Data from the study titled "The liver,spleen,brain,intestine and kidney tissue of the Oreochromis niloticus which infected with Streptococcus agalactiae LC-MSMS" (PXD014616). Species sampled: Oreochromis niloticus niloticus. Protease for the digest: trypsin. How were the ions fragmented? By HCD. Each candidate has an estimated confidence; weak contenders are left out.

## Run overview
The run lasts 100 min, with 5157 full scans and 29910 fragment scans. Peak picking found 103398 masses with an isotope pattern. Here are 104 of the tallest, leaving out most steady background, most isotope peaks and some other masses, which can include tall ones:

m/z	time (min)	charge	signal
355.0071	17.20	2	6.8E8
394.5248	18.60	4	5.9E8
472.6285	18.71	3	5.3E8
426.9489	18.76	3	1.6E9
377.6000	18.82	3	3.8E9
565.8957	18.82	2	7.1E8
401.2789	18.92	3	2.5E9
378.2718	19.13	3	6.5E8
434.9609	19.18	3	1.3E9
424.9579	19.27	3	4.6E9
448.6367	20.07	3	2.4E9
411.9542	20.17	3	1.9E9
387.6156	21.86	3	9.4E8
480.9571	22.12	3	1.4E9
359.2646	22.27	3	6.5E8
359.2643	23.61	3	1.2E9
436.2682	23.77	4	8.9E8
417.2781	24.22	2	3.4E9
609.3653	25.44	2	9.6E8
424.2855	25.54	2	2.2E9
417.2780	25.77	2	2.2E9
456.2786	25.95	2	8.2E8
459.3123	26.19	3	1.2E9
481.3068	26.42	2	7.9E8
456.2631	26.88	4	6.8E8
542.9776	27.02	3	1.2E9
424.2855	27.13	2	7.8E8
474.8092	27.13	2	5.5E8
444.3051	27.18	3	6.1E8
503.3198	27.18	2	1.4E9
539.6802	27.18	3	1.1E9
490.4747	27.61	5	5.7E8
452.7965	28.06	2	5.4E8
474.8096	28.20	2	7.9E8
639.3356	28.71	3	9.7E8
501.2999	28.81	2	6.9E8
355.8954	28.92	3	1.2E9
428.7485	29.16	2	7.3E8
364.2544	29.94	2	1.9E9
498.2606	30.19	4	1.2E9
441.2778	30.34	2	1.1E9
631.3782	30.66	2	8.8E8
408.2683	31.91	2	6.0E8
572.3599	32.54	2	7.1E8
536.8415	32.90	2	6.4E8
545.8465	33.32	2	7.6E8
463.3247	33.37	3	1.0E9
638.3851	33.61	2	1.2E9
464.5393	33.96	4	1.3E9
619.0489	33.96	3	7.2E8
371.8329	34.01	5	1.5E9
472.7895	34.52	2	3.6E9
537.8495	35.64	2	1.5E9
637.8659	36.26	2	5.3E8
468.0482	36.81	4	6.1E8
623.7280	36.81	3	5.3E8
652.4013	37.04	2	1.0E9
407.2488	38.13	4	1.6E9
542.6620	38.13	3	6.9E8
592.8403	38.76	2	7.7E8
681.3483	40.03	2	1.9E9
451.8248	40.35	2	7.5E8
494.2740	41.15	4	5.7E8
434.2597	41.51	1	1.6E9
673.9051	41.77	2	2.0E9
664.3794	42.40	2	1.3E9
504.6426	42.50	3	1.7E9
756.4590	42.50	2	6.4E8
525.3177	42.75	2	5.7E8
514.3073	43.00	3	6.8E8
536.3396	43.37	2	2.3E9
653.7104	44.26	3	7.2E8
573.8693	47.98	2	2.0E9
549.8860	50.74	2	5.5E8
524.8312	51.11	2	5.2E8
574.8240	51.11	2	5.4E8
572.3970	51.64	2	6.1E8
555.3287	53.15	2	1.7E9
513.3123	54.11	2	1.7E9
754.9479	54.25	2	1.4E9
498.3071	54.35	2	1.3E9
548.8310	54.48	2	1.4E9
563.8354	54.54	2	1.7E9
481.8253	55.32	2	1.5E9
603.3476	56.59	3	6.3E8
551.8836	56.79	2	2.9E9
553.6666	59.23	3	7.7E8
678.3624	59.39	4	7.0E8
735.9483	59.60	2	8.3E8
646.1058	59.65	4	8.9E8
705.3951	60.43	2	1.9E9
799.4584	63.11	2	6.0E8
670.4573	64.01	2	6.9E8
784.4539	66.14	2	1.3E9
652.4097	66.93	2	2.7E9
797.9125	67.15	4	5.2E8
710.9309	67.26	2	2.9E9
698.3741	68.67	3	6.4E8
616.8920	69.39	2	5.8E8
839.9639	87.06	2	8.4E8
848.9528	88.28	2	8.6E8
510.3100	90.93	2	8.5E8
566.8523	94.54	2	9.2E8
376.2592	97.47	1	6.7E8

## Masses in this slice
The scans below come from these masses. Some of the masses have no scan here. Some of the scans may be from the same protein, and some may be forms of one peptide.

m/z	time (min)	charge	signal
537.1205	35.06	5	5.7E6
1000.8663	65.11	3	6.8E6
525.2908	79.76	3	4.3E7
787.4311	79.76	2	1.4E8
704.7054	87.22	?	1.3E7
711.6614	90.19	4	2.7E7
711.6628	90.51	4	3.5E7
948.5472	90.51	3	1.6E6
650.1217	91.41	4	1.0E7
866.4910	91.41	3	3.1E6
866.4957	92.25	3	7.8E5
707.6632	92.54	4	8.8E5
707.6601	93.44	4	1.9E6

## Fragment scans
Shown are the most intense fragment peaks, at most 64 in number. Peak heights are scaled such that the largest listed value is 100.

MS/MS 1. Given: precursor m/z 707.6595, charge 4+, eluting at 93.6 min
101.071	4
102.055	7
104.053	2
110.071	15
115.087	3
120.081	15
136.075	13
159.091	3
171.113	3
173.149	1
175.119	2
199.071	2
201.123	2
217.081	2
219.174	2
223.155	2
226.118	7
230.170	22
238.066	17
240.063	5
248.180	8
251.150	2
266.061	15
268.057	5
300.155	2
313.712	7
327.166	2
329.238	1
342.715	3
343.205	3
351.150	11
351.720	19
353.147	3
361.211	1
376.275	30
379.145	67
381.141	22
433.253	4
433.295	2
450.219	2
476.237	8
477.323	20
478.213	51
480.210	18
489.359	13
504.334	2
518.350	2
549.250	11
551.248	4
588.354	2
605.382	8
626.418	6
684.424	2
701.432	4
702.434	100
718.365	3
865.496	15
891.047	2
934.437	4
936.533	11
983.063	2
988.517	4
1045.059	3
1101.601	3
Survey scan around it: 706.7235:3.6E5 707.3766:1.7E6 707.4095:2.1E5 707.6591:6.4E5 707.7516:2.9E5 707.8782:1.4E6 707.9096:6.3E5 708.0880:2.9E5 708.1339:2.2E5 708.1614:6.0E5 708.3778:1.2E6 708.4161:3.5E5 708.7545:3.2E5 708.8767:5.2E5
Match: [TMT6plex]-MN[Deamidated]LESEIEALK[TMT6plex]EELIHLK[TMT6plex] 98%
Source protein: Keratin 18a, tandem duplicate 1 (krt18a.1, I3JRH6) (or a close relative)
Ions assigned: Imm-E 102.055 | Imm-M 104.053 | Imm-H 110.071 | whole tag 230.170 | y3^2 313.712 | b1 361.211 | y1 376.275 | b2 476.237 | y2 489.359 | y3 626.418 | b4 718.365 | y11^2 891.047 | b6 934.437 | b13^2 988.517 | b14^2 1045.059 | b15^2 1101.601

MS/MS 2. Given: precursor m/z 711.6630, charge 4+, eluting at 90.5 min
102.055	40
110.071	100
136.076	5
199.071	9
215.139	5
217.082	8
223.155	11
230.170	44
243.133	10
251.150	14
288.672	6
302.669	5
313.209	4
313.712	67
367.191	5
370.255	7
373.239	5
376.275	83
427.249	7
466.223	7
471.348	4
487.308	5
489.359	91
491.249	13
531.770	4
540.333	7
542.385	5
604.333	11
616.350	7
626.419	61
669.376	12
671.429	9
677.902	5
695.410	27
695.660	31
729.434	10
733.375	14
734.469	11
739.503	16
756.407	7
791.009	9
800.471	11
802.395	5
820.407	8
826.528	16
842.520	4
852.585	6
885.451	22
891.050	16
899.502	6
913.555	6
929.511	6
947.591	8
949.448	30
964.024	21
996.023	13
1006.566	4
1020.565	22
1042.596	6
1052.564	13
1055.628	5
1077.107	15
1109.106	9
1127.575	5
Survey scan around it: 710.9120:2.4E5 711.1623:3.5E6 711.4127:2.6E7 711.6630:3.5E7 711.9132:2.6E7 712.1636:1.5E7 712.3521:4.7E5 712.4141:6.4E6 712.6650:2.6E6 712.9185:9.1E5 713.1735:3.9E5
Match: [TMT6plex]-M[Oxidation]NLESEIEALK[TMT6plex]EELIHLK[TMT6plex] isolated at M+1 99%
Source protein: Keratin 18a, tandem duplicate 1 (krt18a.1, I3JRH6) (or a close relative)
Ions assigned: Imm-E 102.055 | Imm-H 110.071 | int(ES-H2O) 199.071 | int(LE-CO) 215.139 | int(ES) 217.082 | int(IH-CO) 223.155 | whole tag 230.170 | int(LE) 243.133 | int(IH) 251.150 | y3^2 313.712 | y4^2 370.255 | y1 376.275 | b2-CH4SO 427.249 | y2-H2O 471.348 | int(K[TMT6plex]E) 487.308 | y2 489.359 | b2 491.249 | b3-CH4SO 540.333 | int(ALK[TMT6plex]) 542.385 | b3 604.333 | int(K[TMT6plex]EE) 616.350 | y3 626.419 | b4-CH4SO 669.376 | int(EALK[TMT6plex]) 671.429 | p-CH4SO^4 695.410 | p-CH4SO^4 isotope 695.660 | int(LK[TMT6plex]EE) 729.434 | b4 733.375 | y8^2 734.469 | y4 739.503 | b5-CH4SO 756.407 | y9^2 791.009 | b5-H2O 802.395 | b5 820.407 | y10^2 826.528 | y5 852.585 | b6-CH4SO 885.451 | y11^2 891.050 | y12^2 947.591 | b6 949.448 | b13^2 996.023 | b14^2 1052.564 | y14^2 1055.628 | b15^2 1109.106 | b8-CH4SO 1127.575

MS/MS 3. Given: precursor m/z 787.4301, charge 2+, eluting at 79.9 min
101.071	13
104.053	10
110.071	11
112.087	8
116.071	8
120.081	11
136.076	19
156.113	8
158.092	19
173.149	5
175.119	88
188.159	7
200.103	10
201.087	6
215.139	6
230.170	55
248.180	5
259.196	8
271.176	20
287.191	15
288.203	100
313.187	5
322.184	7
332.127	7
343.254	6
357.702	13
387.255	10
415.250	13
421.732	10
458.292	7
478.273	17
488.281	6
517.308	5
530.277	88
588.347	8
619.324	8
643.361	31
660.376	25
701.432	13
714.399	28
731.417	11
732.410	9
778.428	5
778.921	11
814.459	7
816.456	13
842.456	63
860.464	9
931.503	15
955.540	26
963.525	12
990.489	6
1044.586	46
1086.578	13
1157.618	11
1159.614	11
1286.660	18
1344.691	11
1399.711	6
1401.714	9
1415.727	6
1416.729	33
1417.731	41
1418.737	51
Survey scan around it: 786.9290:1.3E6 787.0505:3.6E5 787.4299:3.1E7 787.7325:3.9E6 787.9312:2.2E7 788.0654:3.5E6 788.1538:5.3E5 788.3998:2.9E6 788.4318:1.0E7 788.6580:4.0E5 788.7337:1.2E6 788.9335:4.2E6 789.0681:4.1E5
Match: [TMT6plex]-GQDLAQIMAEIR 99%
Source protein: Keratin 18a, tandem duplicate 1 (krt18a.1, I3JRH6) (or a close relative)
Ions assigned: Imm-Q 101.071 | Imm-M 104.053 | Imm-R-NH3 112.087 | y1-NH3 158.092 | y1 175.119 | int(AQ) 200.103 | int(AE) 201.087 | whole tag 230.170 | a1 259.196 | y2-NH3 271.176 | b1 287.191 | y2 288.203 | int(LAQ) 313.187 | int(MAE) 332.127 | y6-H2O^2 357.702 | a2 387.255 | b2 415.250 | y7-H2O^2 421.732 | y4 488.281 | b3 530.277 | y5 619.324 | b4 643.361 | b5 714.399 | y6 732.410 | p-H2O^2 778.428 | p-NH3^2 778.921 | a6 814.459 | b6 842.456 | y7 860.464 | y8 931.503 | b7 955.540 | y9 1044.586 | b8 1086.578 | b9 1157.618 | y10 1159.614 | b10 1286.660

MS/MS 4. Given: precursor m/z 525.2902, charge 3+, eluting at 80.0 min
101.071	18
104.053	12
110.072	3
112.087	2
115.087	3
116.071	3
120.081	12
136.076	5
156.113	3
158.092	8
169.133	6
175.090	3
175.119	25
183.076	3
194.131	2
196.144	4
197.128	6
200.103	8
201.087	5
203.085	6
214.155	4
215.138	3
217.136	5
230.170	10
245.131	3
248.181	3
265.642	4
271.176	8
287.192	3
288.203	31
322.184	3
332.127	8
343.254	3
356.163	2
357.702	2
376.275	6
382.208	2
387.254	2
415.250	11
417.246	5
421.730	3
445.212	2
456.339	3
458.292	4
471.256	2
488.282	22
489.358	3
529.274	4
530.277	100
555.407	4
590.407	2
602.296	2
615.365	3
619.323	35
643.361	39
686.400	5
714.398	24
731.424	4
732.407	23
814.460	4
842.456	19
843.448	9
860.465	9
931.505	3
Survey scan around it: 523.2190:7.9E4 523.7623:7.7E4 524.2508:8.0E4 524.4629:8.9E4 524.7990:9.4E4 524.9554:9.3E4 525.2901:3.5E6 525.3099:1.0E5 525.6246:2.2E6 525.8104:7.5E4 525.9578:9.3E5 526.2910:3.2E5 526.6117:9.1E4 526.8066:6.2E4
Same neutral mass as scan 3, in a different charge state and at about the same time. Shared peaks include scan 3's b6, y1, y2, y4, y5, y6, y7 and y8.
Match: [TMT6plex]-GQDLAQIMAEIR 99%
Source protein: Keratin 18a, tandem duplicate 1 (krt18a.1, I3JRH6) (or a close relative)
Ions assigned: Imm-Q 101.071 | Imm-M 104.053 | Imm-R-NH3 112.087 | y1-NH3 158.092 | int(MA-CO) 175.090 | y1 175.119 | int(AE-H2O) 183.076 | int(AQ) 200.103 | int(AE) 201.087 | int(MA) 203.085 | int(IM-CO) 217.136 | whole tag 230.170 | int(IM) 245.131 | y2-NH3 271.176 | b1 287.192 | y2 288.203 | int(MAE) 332.127 | y6-H2O^2 357.702 | a2 387.254 | b2 415.250 | y3 417.246 | y7-H2O^2 421.730 | int(IMAE) 445.212 | y4-NH3 471.256 | y4 488.282 | b3 530.277 | y5-NH3 602.296 | a4 615.365 | y5 619.323 | b4 643.361 | a5 686.400 | b5 714.398 | y6 732.407 | a6 814.460 | b6 842.456 | y7 860.465 | y8 931.505

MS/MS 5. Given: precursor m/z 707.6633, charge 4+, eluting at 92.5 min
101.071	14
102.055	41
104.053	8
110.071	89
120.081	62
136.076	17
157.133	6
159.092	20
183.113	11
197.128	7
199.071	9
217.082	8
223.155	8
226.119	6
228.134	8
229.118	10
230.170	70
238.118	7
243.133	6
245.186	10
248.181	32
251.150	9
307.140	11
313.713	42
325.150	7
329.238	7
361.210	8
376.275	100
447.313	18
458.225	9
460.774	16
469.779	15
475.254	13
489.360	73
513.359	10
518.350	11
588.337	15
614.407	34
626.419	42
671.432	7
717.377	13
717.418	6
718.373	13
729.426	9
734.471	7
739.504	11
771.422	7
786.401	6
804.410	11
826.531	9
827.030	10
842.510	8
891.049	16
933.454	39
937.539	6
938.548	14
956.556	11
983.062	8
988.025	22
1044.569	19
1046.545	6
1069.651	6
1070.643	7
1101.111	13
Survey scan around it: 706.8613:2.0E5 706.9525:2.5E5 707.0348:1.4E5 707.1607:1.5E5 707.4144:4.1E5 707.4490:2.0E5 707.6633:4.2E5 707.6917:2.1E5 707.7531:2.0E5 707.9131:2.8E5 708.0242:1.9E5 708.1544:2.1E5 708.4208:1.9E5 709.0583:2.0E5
Match: [TMT6plex]-MNLESEIEALK[TMT6plex]EELIHLK[TMT6plex] isolated at M+1 99%
Source protein: Keratin 18a, tandem duplicate 1 (krt18a.1, I3JRH6) (or a close relative)
Ions assigned: Imm-E 102.055 | Imm-M 104.053 | Imm-H 110.071 | int(ES-H2O) 199.071 | int(ES) 217.082 | int(IH-CO) 223.155 | int(NL) 228.134 | whole tag 230.170 | int(LE) 243.133 | y2^2 245.186 | int(IH) 251.150 | y3^2 313.713 | b1 361.210 | y1 376.275 | b2-NH3 458.225 | b2 475.254 | y2 489.360 | b3 588.337 | y3 626.419 | int(EALK[TMT6plex]) 671.432 | b4 717.377 | y8^2 734.471 | y4 739.504 | b5-H2O 786.401 | b5 804.410 | y10^2 826.531 | y10^2 isotope 827.030 | y11^2 891.049 | b6 933.454 | b13^2 988.025 | b14^2 1044.569 | b7 1046.545 | b15^2 1101.111

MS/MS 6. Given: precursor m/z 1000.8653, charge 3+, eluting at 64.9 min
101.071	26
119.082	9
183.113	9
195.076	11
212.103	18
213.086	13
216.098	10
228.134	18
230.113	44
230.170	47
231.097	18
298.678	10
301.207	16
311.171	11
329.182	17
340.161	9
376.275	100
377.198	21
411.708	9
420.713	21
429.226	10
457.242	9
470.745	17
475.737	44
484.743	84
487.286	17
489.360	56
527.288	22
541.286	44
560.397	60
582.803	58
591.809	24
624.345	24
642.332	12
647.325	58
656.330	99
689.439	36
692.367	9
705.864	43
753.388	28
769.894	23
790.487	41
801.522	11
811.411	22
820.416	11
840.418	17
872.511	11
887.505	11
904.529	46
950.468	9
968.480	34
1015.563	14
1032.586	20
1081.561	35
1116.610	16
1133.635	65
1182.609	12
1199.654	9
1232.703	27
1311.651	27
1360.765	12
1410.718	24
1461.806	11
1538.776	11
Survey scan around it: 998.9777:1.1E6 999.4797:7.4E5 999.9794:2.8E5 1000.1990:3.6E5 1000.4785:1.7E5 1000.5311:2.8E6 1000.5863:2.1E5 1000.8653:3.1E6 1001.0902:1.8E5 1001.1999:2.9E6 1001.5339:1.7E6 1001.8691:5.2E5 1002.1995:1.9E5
Match: [TMT6plex]-AWHESQITEVQTQVTQNTEALK[TMT6plex] isolated at M+1 99%
Source protein: Keratin 18a, tandem duplicate 1 (krt18a.1, I3JRH6) (or a close relative)
Ions assigned: Imm-Q 101.071 | int(QT-H2O) 212.103 | int(TE-H2O) 213.086 | int(SQ) 216.098 | int(VQ) 228.134 | int(QT) 230.113 | whole tag 230.170 | int(TE) 231.097 | b1 301.207 | int(SQI-H2O) 311.171 | int(SQI) 329.182 | y1 376.275 | b4^2 377.198 | b5-H2O^2 411.708 | b5^2 420.713 | int(VQTQ) 457.242 | b6-H2O^2 475.737 | b6^2 484.743 | b2 487.286 | y2 489.360 | b7^2 541.286 | y3 560.397 | b8-H2O^2 582.803 | b8^2 591.809 | b3 624.345 | b9-H2O^2 647.325 | b9^2 656.330 | y4 689.439 | b10^2 705.864 | b4 753.388 | b11^2 769.894 | y5 790.487 | b12-H2O^2 811.411 | b12^2 820.416 | b5 840.418 | y6-NH3 887.505 | y6 904.529 | b6-H2O 950.468 | b6 968.480 | y7-NH3 1015.563 | y7 1032.586 | b7 1081.561 | y8-NH3 1116.610 | y8 1133.635 | b8 1182.609 | y9 1232.703 | b9 1311.651 | y10 1360.765 | b10 1410.718 | y11 1461.806 | b11 1538.776

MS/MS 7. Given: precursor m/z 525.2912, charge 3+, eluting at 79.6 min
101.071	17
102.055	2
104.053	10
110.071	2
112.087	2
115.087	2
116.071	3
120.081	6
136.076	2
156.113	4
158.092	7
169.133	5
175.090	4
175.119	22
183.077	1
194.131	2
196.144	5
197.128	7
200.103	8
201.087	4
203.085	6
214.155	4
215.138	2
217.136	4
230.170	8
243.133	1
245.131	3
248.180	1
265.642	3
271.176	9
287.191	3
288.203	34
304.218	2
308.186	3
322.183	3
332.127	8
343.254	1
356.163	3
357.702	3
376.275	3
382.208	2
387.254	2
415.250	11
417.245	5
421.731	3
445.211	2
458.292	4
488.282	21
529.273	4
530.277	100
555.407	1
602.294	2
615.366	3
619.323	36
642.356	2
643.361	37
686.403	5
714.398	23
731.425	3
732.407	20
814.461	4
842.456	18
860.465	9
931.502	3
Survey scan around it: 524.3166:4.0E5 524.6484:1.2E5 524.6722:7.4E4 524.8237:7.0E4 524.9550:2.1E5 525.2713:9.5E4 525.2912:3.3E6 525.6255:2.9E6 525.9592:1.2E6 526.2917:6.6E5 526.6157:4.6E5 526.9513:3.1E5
The same precursor as scan 4 and at about the same time. Recurring here: scan 4's y1, y2, y3, y4, y5, y6, y7 and y8.
Match: [TMT6plex]-GQDLAQIMAEIR 99%
Source protein: Keratin 18a, tandem duplicate 1 (krt18a.1, I3JRH6) (or a close relative)
Ions assigned: Imm-Q 101.071 | Imm-E 102.055 | Imm-M 104.053 | Imm-R-NH3 112.087 | y1-NH3 158.092 | int(MA-CO) 175.090 | y1 175.119 | int(AE-H2O) 183.077 | int(AQ) 200.103 | int(AE) 201.087 | int(MA) 203.085 | int(EI-CO) 215.138 | int(IM-CO) 217.136 | whole tag 230.170 | int(EI) 243.133 | int(IM) 245.131 | y2-NH3 271.176 | b1 287.191 | y2 288.203 | int(MAE) 332.127 | y6-H2O^2 357.702 | a2 387.254 | b2 415.250 | y3 417.245 | y7-H2O^2 421.731 | int(IMAE) 445.211 | y4 488.282 | b3 530.277 | y5-NH3 602.294 | a4 615.366 | y5 619.323 | b4 643.361 | a5 686.403 | b5 714.398 | y6 732.407 | a6 814.461 | b6 842.456 | y7 860.465 | y8 931.502

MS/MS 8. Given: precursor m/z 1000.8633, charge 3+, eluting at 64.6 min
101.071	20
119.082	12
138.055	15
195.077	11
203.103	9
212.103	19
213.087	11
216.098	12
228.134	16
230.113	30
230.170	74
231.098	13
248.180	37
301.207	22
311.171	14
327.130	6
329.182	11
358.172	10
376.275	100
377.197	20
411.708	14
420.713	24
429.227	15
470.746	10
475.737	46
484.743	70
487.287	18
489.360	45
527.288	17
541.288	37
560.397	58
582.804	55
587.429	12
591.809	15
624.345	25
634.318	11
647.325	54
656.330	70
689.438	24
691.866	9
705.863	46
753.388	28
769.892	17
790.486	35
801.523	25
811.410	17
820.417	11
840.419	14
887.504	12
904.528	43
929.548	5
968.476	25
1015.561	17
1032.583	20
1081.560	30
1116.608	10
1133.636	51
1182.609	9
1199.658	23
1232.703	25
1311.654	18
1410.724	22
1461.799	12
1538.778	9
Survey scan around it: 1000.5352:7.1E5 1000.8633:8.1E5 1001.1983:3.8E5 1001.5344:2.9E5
Match: [TMT6plex]-AWHESQITEVQTQVTQNTEALK[TMT6plex] isolated at M+1 95%
Source protein: Keratin 18a, tandem duplicate 1 (krt18a.1, I3JRH6) (or a close relative)
Ions assigned: Imm-Q 101.071 | int(TE-CO) 203.103 | int(QT-H2O) 212.103 | int(TE-H2O) 213.087 | int(SQ) 216.098 | int(VQ) 228.134 | int(QT) 230.113 | whole tag 230.170 | int(TE) 231.098 | b1 301.207 | int(SQI-H2O) 311.171 | int(SQI) 329.182 | int(QTQ) 358.172 | y1 376.275 | b4^2 377.197 | b5-H2O^2 411.708 | b5^2 420.713 | b6-H2O^2 475.737 | b6^2 484.743 | b2 487.287 | y2 489.360 | b7^2 541.288 | y3 560.397 | b8-H2O^2 582.804 | b8^2 591.809 | b3 624.345 | b9-H2O^2 647.325 | b9^2 656.330 | y4 689.438 | b10^2 705.863 | b4 753.388 | b11^2 769.892 | y5 790.486 | b12-H2O^2 811.410 | b12^2 820.417 | b5 840.419 | y6-NH3 887.504 | y6 904.528 | b6 968.476 | y7-NH3 1015.561 | y7 1032.583 | b7 1081.560 | y8-NH3 1116.608 | y8 1133.636 | b8 1182.609 | y9 1232.703 | b9 1311.654 | b10 1410.724 | y11 1461.799 | b11 1538.778

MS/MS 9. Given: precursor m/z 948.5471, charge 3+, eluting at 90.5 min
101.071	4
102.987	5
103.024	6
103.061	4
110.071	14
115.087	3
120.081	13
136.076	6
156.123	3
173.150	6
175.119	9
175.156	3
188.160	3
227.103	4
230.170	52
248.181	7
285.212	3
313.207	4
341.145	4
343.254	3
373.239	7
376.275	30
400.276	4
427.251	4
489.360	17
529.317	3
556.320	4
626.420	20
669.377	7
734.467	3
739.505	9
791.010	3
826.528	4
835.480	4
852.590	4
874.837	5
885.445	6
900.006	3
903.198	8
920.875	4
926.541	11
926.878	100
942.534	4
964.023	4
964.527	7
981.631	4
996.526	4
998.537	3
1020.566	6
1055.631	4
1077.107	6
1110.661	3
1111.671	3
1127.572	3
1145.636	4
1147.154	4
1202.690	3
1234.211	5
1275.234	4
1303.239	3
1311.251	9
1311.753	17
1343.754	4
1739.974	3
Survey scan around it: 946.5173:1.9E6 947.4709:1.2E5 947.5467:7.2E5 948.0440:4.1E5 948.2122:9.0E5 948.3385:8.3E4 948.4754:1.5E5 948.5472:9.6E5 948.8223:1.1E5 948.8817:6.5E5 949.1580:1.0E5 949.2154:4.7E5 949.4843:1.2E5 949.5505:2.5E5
Match: [TMT6plex]-M[Oxidation]NLESEIEALK[TMT6plex]EELIHLK[TMT6plex] isolated at M+1 90%; alternatively [TMT6plex]-M[Oxidation]N[Deamidated]LESEIEALK[TMT6plex]EELIHLK[TMT6plex] 5%
A deamidated peptide is hard to tell from a heavier isotope of the unmodified one.
Source protein: Keratin 18a, tandem duplicate 1 (krt18a.1, I3JRH6) (or a close relative)
Ions assigned (first sequence): Imm-H 110.071 | whole tag 230.170 | y1 376.275 | b2-CH4SO 427.251 | y2 489.360 | y3 626.420 | b4-CH4SO 669.377 | y8^2 734.467 | y4 739.505 | y9^2 791.010 | y10^2 826.528 | y5 852.590 | b6-CH4SO 885.445 | p-CH4SO^3 926.878 | p-NH3^3 942.534 | y6 981.631 | b7-CH4SO 998.537 | y14^2 1055.631 | y7 1110.661 | y7 isotope 1111.671 | b8-CH4SO 1127.572

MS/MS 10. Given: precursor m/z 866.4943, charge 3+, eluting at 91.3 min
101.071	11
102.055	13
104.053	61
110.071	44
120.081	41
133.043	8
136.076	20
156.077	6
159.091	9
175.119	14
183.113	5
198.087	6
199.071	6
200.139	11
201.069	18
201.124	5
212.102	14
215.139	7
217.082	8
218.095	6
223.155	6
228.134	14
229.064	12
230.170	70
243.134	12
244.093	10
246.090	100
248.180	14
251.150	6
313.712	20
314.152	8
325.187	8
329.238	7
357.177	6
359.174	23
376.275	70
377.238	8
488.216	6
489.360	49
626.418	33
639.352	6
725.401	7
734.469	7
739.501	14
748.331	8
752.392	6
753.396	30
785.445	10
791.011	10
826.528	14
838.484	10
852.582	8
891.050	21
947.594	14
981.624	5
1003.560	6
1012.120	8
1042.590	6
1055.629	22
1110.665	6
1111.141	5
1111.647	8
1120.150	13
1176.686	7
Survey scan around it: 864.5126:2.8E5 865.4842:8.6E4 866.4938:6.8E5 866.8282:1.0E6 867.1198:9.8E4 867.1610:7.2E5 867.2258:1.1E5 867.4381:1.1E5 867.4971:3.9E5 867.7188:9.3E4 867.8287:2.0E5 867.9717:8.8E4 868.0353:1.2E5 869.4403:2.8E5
Compared with scan 1, the neutral mass is about 230.15 Da lighter. The peaks in common include scan 1's y1, y2, y3, y3^2 and y11^2. Moved by the same mass: that scan's b2 to 246.090, b4 to 488.216.
Match: MNLESEIEALK[TMT6plex]EELIHLK[TMT6plex] 99%
Source protein: Keratin 18a, tandem duplicate 1 (krt18a.1, I3JRH6) (or a close relative)
Ions assigned: Imm-E 102.055 | Imm-M 104.053 | Imm-H 110.071 | int(ES-H2O) 199.071 | int(NL-CO) 200.139 | int(LE-CO) 215.139 | int(ES) 217.082 | a2 218.095 | int(IH-CO) 223.155 | int(NL) 228.134 | b2-NH3 229.064 | whole tag 230.170 | int(LE) 243.134 | b2 246.090 | int(IH) 251.150 | y3^2 313.712 | int(NLE) 357.177 | b3 359.174 | y1 376.275 | b4 488.216 | y2 489.360 | y3 626.418 | y8^2 734.469 | y4 739.501 | y9^2 791.011 | y10^2 826.528 | y5 852.582 | y11^2 891.050 | y12^2 947.594 | y6 981.624 | y13^2 1012.120 | y14^2 1055.629 | y7 1110.665 | y15-H2O^2 1111.141 | y15-H2O^2 isotope 1111.647 | y15^2 1120.150 | y16^2 1176.686

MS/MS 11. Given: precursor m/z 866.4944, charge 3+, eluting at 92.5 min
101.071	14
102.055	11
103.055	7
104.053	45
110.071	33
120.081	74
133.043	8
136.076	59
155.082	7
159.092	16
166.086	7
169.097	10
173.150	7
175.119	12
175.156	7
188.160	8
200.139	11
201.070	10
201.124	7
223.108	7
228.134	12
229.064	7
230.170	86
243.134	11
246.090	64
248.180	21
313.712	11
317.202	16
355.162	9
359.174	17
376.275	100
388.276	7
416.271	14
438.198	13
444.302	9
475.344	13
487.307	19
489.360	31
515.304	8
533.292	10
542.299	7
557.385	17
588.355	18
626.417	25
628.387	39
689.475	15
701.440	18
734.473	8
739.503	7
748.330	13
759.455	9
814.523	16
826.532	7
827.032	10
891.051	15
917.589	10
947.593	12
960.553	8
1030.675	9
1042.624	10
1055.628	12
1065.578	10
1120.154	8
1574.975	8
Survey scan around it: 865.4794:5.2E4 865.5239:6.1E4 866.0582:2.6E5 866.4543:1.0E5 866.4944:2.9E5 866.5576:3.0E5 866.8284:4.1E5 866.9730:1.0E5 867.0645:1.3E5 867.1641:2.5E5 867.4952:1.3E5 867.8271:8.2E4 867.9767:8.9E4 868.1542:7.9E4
The same precursor as scan 10. The peaks in common include that scan's y3^2, y4, y8^2, y10^2, y11^2, y12^2, y14^2 and y15^2.
Match: MNLESEIEALK[TMT6plex]EELIHLK[TMT6plex] 99%
Source protein: Keratin 18a, tandem duplicate 1 (krt18a.1, I3JRH6) (or a close relative)
Ions assigned: Imm-E 102.055 | Imm-M 104.053 | Imm-H 110.071 | b2-NH3 229.064 | whole tag 230.170 | b2 246.090 | y3^2 313.712 | b3 359.174 | y1 376.275 | y2 489.360 | y3 626.417 | y8^2 734.473 | y4 739.503 | y10^2 826.532 | y10^2 isotope 827.032 | y11^2 891.051 | y12^2 947.593 | y14^2 1055.628 | y15^2 1120.154

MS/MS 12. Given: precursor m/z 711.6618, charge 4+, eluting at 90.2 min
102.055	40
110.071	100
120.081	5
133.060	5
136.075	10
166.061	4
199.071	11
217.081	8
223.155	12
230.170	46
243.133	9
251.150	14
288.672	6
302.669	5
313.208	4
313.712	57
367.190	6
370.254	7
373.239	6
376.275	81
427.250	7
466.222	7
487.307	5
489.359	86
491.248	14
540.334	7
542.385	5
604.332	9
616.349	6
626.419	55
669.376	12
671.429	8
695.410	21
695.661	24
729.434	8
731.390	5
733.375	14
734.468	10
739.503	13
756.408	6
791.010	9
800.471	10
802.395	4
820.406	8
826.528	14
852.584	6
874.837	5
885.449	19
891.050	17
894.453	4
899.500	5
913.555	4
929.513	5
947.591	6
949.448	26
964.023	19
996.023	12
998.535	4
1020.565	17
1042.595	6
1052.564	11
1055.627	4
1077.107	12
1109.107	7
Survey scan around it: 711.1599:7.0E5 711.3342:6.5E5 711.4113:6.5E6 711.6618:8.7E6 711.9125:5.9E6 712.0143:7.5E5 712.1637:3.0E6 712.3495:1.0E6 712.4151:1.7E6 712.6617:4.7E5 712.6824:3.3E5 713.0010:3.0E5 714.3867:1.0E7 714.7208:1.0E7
Match: [TMT6plex]-M[Oxidation]NLESEIEALK[TMT6plex]EELIHLK[TMT6plex] isolated at M+1 99%
Source protein: Keratin 18a, tandem duplicate 1 (krt18a.1, I3JRH6) (or a close relative)
Ions assigned: Imm-E 102.055 | Imm-H 110.071 | int(ES-H2O) 199.071 | int(ES) 217.081 | int(IH-CO) 223.155 | whole tag 230.170 | int(LE) 243.133 | int(IH) 251.150 | y3^2 313.712 | y4^2 370.254 | y1 376.275 | b2-CH4SO 427.250 | int(K[TMT6plex]E) 487.307 | y2 489.359 | b2 491.248 | b3-CH4SO 540.334 | int(ALK[TMT6plex]) 542.385 | b3 604.332 | int(K[TMT6plex]EE) 616.349 | y3 626.419 | b4-CH4SO 669.376 | int(EALK[TMT6plex]) 671.429 | p-CH4SO^4 695.410 | p-CH4SO^4 isotope 695.661 | int(LK[TMT6plex]EE) 729.434 | b4 733.375 | y8^2 734.468 | y4 739.503 | b5-CH4SO 756.408 | y9^2 791.010 | b5-H2O 802.395 | b5 820.406 | y10^2 826.528 | y5 852.584 | b6-CH4SO 885.449 | y11^2 891.050 | y12^2 947.591 | b6 949.448 | b13^2 996.023 | b7-CH4SO 998.535 | b14^2 1052.564 | y14^2 1055.627 | b15^2 1109.107

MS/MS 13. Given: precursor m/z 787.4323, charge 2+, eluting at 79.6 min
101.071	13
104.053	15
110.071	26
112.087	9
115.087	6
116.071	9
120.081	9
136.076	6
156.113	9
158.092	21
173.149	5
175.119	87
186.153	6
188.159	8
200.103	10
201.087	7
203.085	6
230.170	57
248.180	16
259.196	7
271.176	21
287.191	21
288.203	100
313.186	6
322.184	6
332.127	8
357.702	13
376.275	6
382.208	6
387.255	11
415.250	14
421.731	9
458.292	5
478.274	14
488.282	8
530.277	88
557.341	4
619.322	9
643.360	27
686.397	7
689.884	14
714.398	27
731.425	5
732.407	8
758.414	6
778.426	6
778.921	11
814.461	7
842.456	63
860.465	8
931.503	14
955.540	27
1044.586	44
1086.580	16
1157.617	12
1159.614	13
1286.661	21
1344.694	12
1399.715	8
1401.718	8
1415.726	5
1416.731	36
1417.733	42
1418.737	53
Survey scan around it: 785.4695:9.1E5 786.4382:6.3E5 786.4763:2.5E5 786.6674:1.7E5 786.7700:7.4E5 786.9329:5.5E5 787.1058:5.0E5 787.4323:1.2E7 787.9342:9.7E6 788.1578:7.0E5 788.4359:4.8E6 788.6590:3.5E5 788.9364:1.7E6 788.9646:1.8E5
Same neutral mass as scan 4, at another charge and at about the same time. The peaks in common include that scan's b6, y1, y2, y4, y5, y6, y7 and y8.
Match: [TMT6plex]-GQDLAQIMAEIR 99%
Source protein: Keratin 18a, tandem duplicate 1 (krt18a.1, I3JRH6) (or a close relative)
Ions assigned: Imm-Q 101.071 | Imm-M 104.053 | Imm-R-NH3 112.087 | y1-NH3 158.092 | y1 175.119 | int(AQ) 200.103 | int(AE) 201.087 | int(MA) 203.085 | whole tag 230.170 | a1 259.196 | y2-NH3 271.176 | b1 287.191 | y2 288.203 | int(LAQ) 313.186 | int(MAE) 332.127 | y6-H2O^2 357.702 | a2 387.255 | b2 415.250 | y7-H2O^2 421.731 | y4 488.282 | b3 530.277 | y5 619.322 | b4 643.360 | b5 714.398 | y6 732.407 | p-H2O^2 778.426 | p-NH3^2 778.921 | a6 814.461 | b6 842.456 | y7 860.465 | y8 931.503 | b7 955.540 | y9 1044.586 | b8 1086.580 | b9 1157.617 | y10 1159.614 | b10 1286.661

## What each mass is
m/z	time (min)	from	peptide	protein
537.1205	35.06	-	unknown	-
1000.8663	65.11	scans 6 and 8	[TMT6plex]-AWHESQITEVQTQVTQNTEALK[TMT6plex] isolated at M+1	krt18a.1 (or a close relative)
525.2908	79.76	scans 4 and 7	[TMT6plex]-GQDLAQIMAEIR	krt18a.1 (or a close relative)
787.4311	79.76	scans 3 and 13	[TMT6plex]-GQDLAQIMAEIR	krt18a.1 (or a close relative)
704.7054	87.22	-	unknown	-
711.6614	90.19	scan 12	[TMT6plex]-M[Oxidation]NLESEIEALK[TMT6plex]EELIHLK[TMT6plex] isolated at M+1	krt18a.1 (or a close relative)
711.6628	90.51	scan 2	[TMT6plex]-M[Oxidation]NLESEIEALK[TMT6plex]EELIHLK[TMT6plex] isolated at M+1	krt18a.1 (or a close relative)
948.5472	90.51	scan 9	[TMT6plex]-M[Oxidation]NLESEIEALK[TMT6plex]EELIHLK[TMT6plex] isolated at M+1	krt18a.1 (or a close relative)
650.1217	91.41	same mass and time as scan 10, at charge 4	MNLESEIEALK[TMT6plex]EELIHLK[TMT6plex]	krt18a.1 (or a close relative)
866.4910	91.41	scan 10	MNLESEIEALK[TMT6plex]EELIHLK[TMT6plex]	krt18a.1 (or a close relative)
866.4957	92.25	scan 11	MNLESEIEALK[TMT6plex]EELIHLK[TMT6plex]	krt18a.1 (or a close relative)
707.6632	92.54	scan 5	[TMT6plex]-MNLESEIEALK[TMT6plex]EELIHLK[TMT6plex] isolated at M+1	krt18a.1 (or a close relative)
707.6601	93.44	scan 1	[TMT6plex]-MN[Deamidated]LESEIEALK[TMT6plex]EELIHLK[TMT6plex]	krt18a.1 (or a close relative)

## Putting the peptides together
- Scans 1, 2, 3, 4, 5, 6, 7, 8, 9, 10, 11, 12 and 13: 3 peptides of Keratin 18a, tandem duplicate 1 (krt18a.1, I3JRH6). These scans cover residues 218-235, 263-274 and 290-311 of its 451 residues.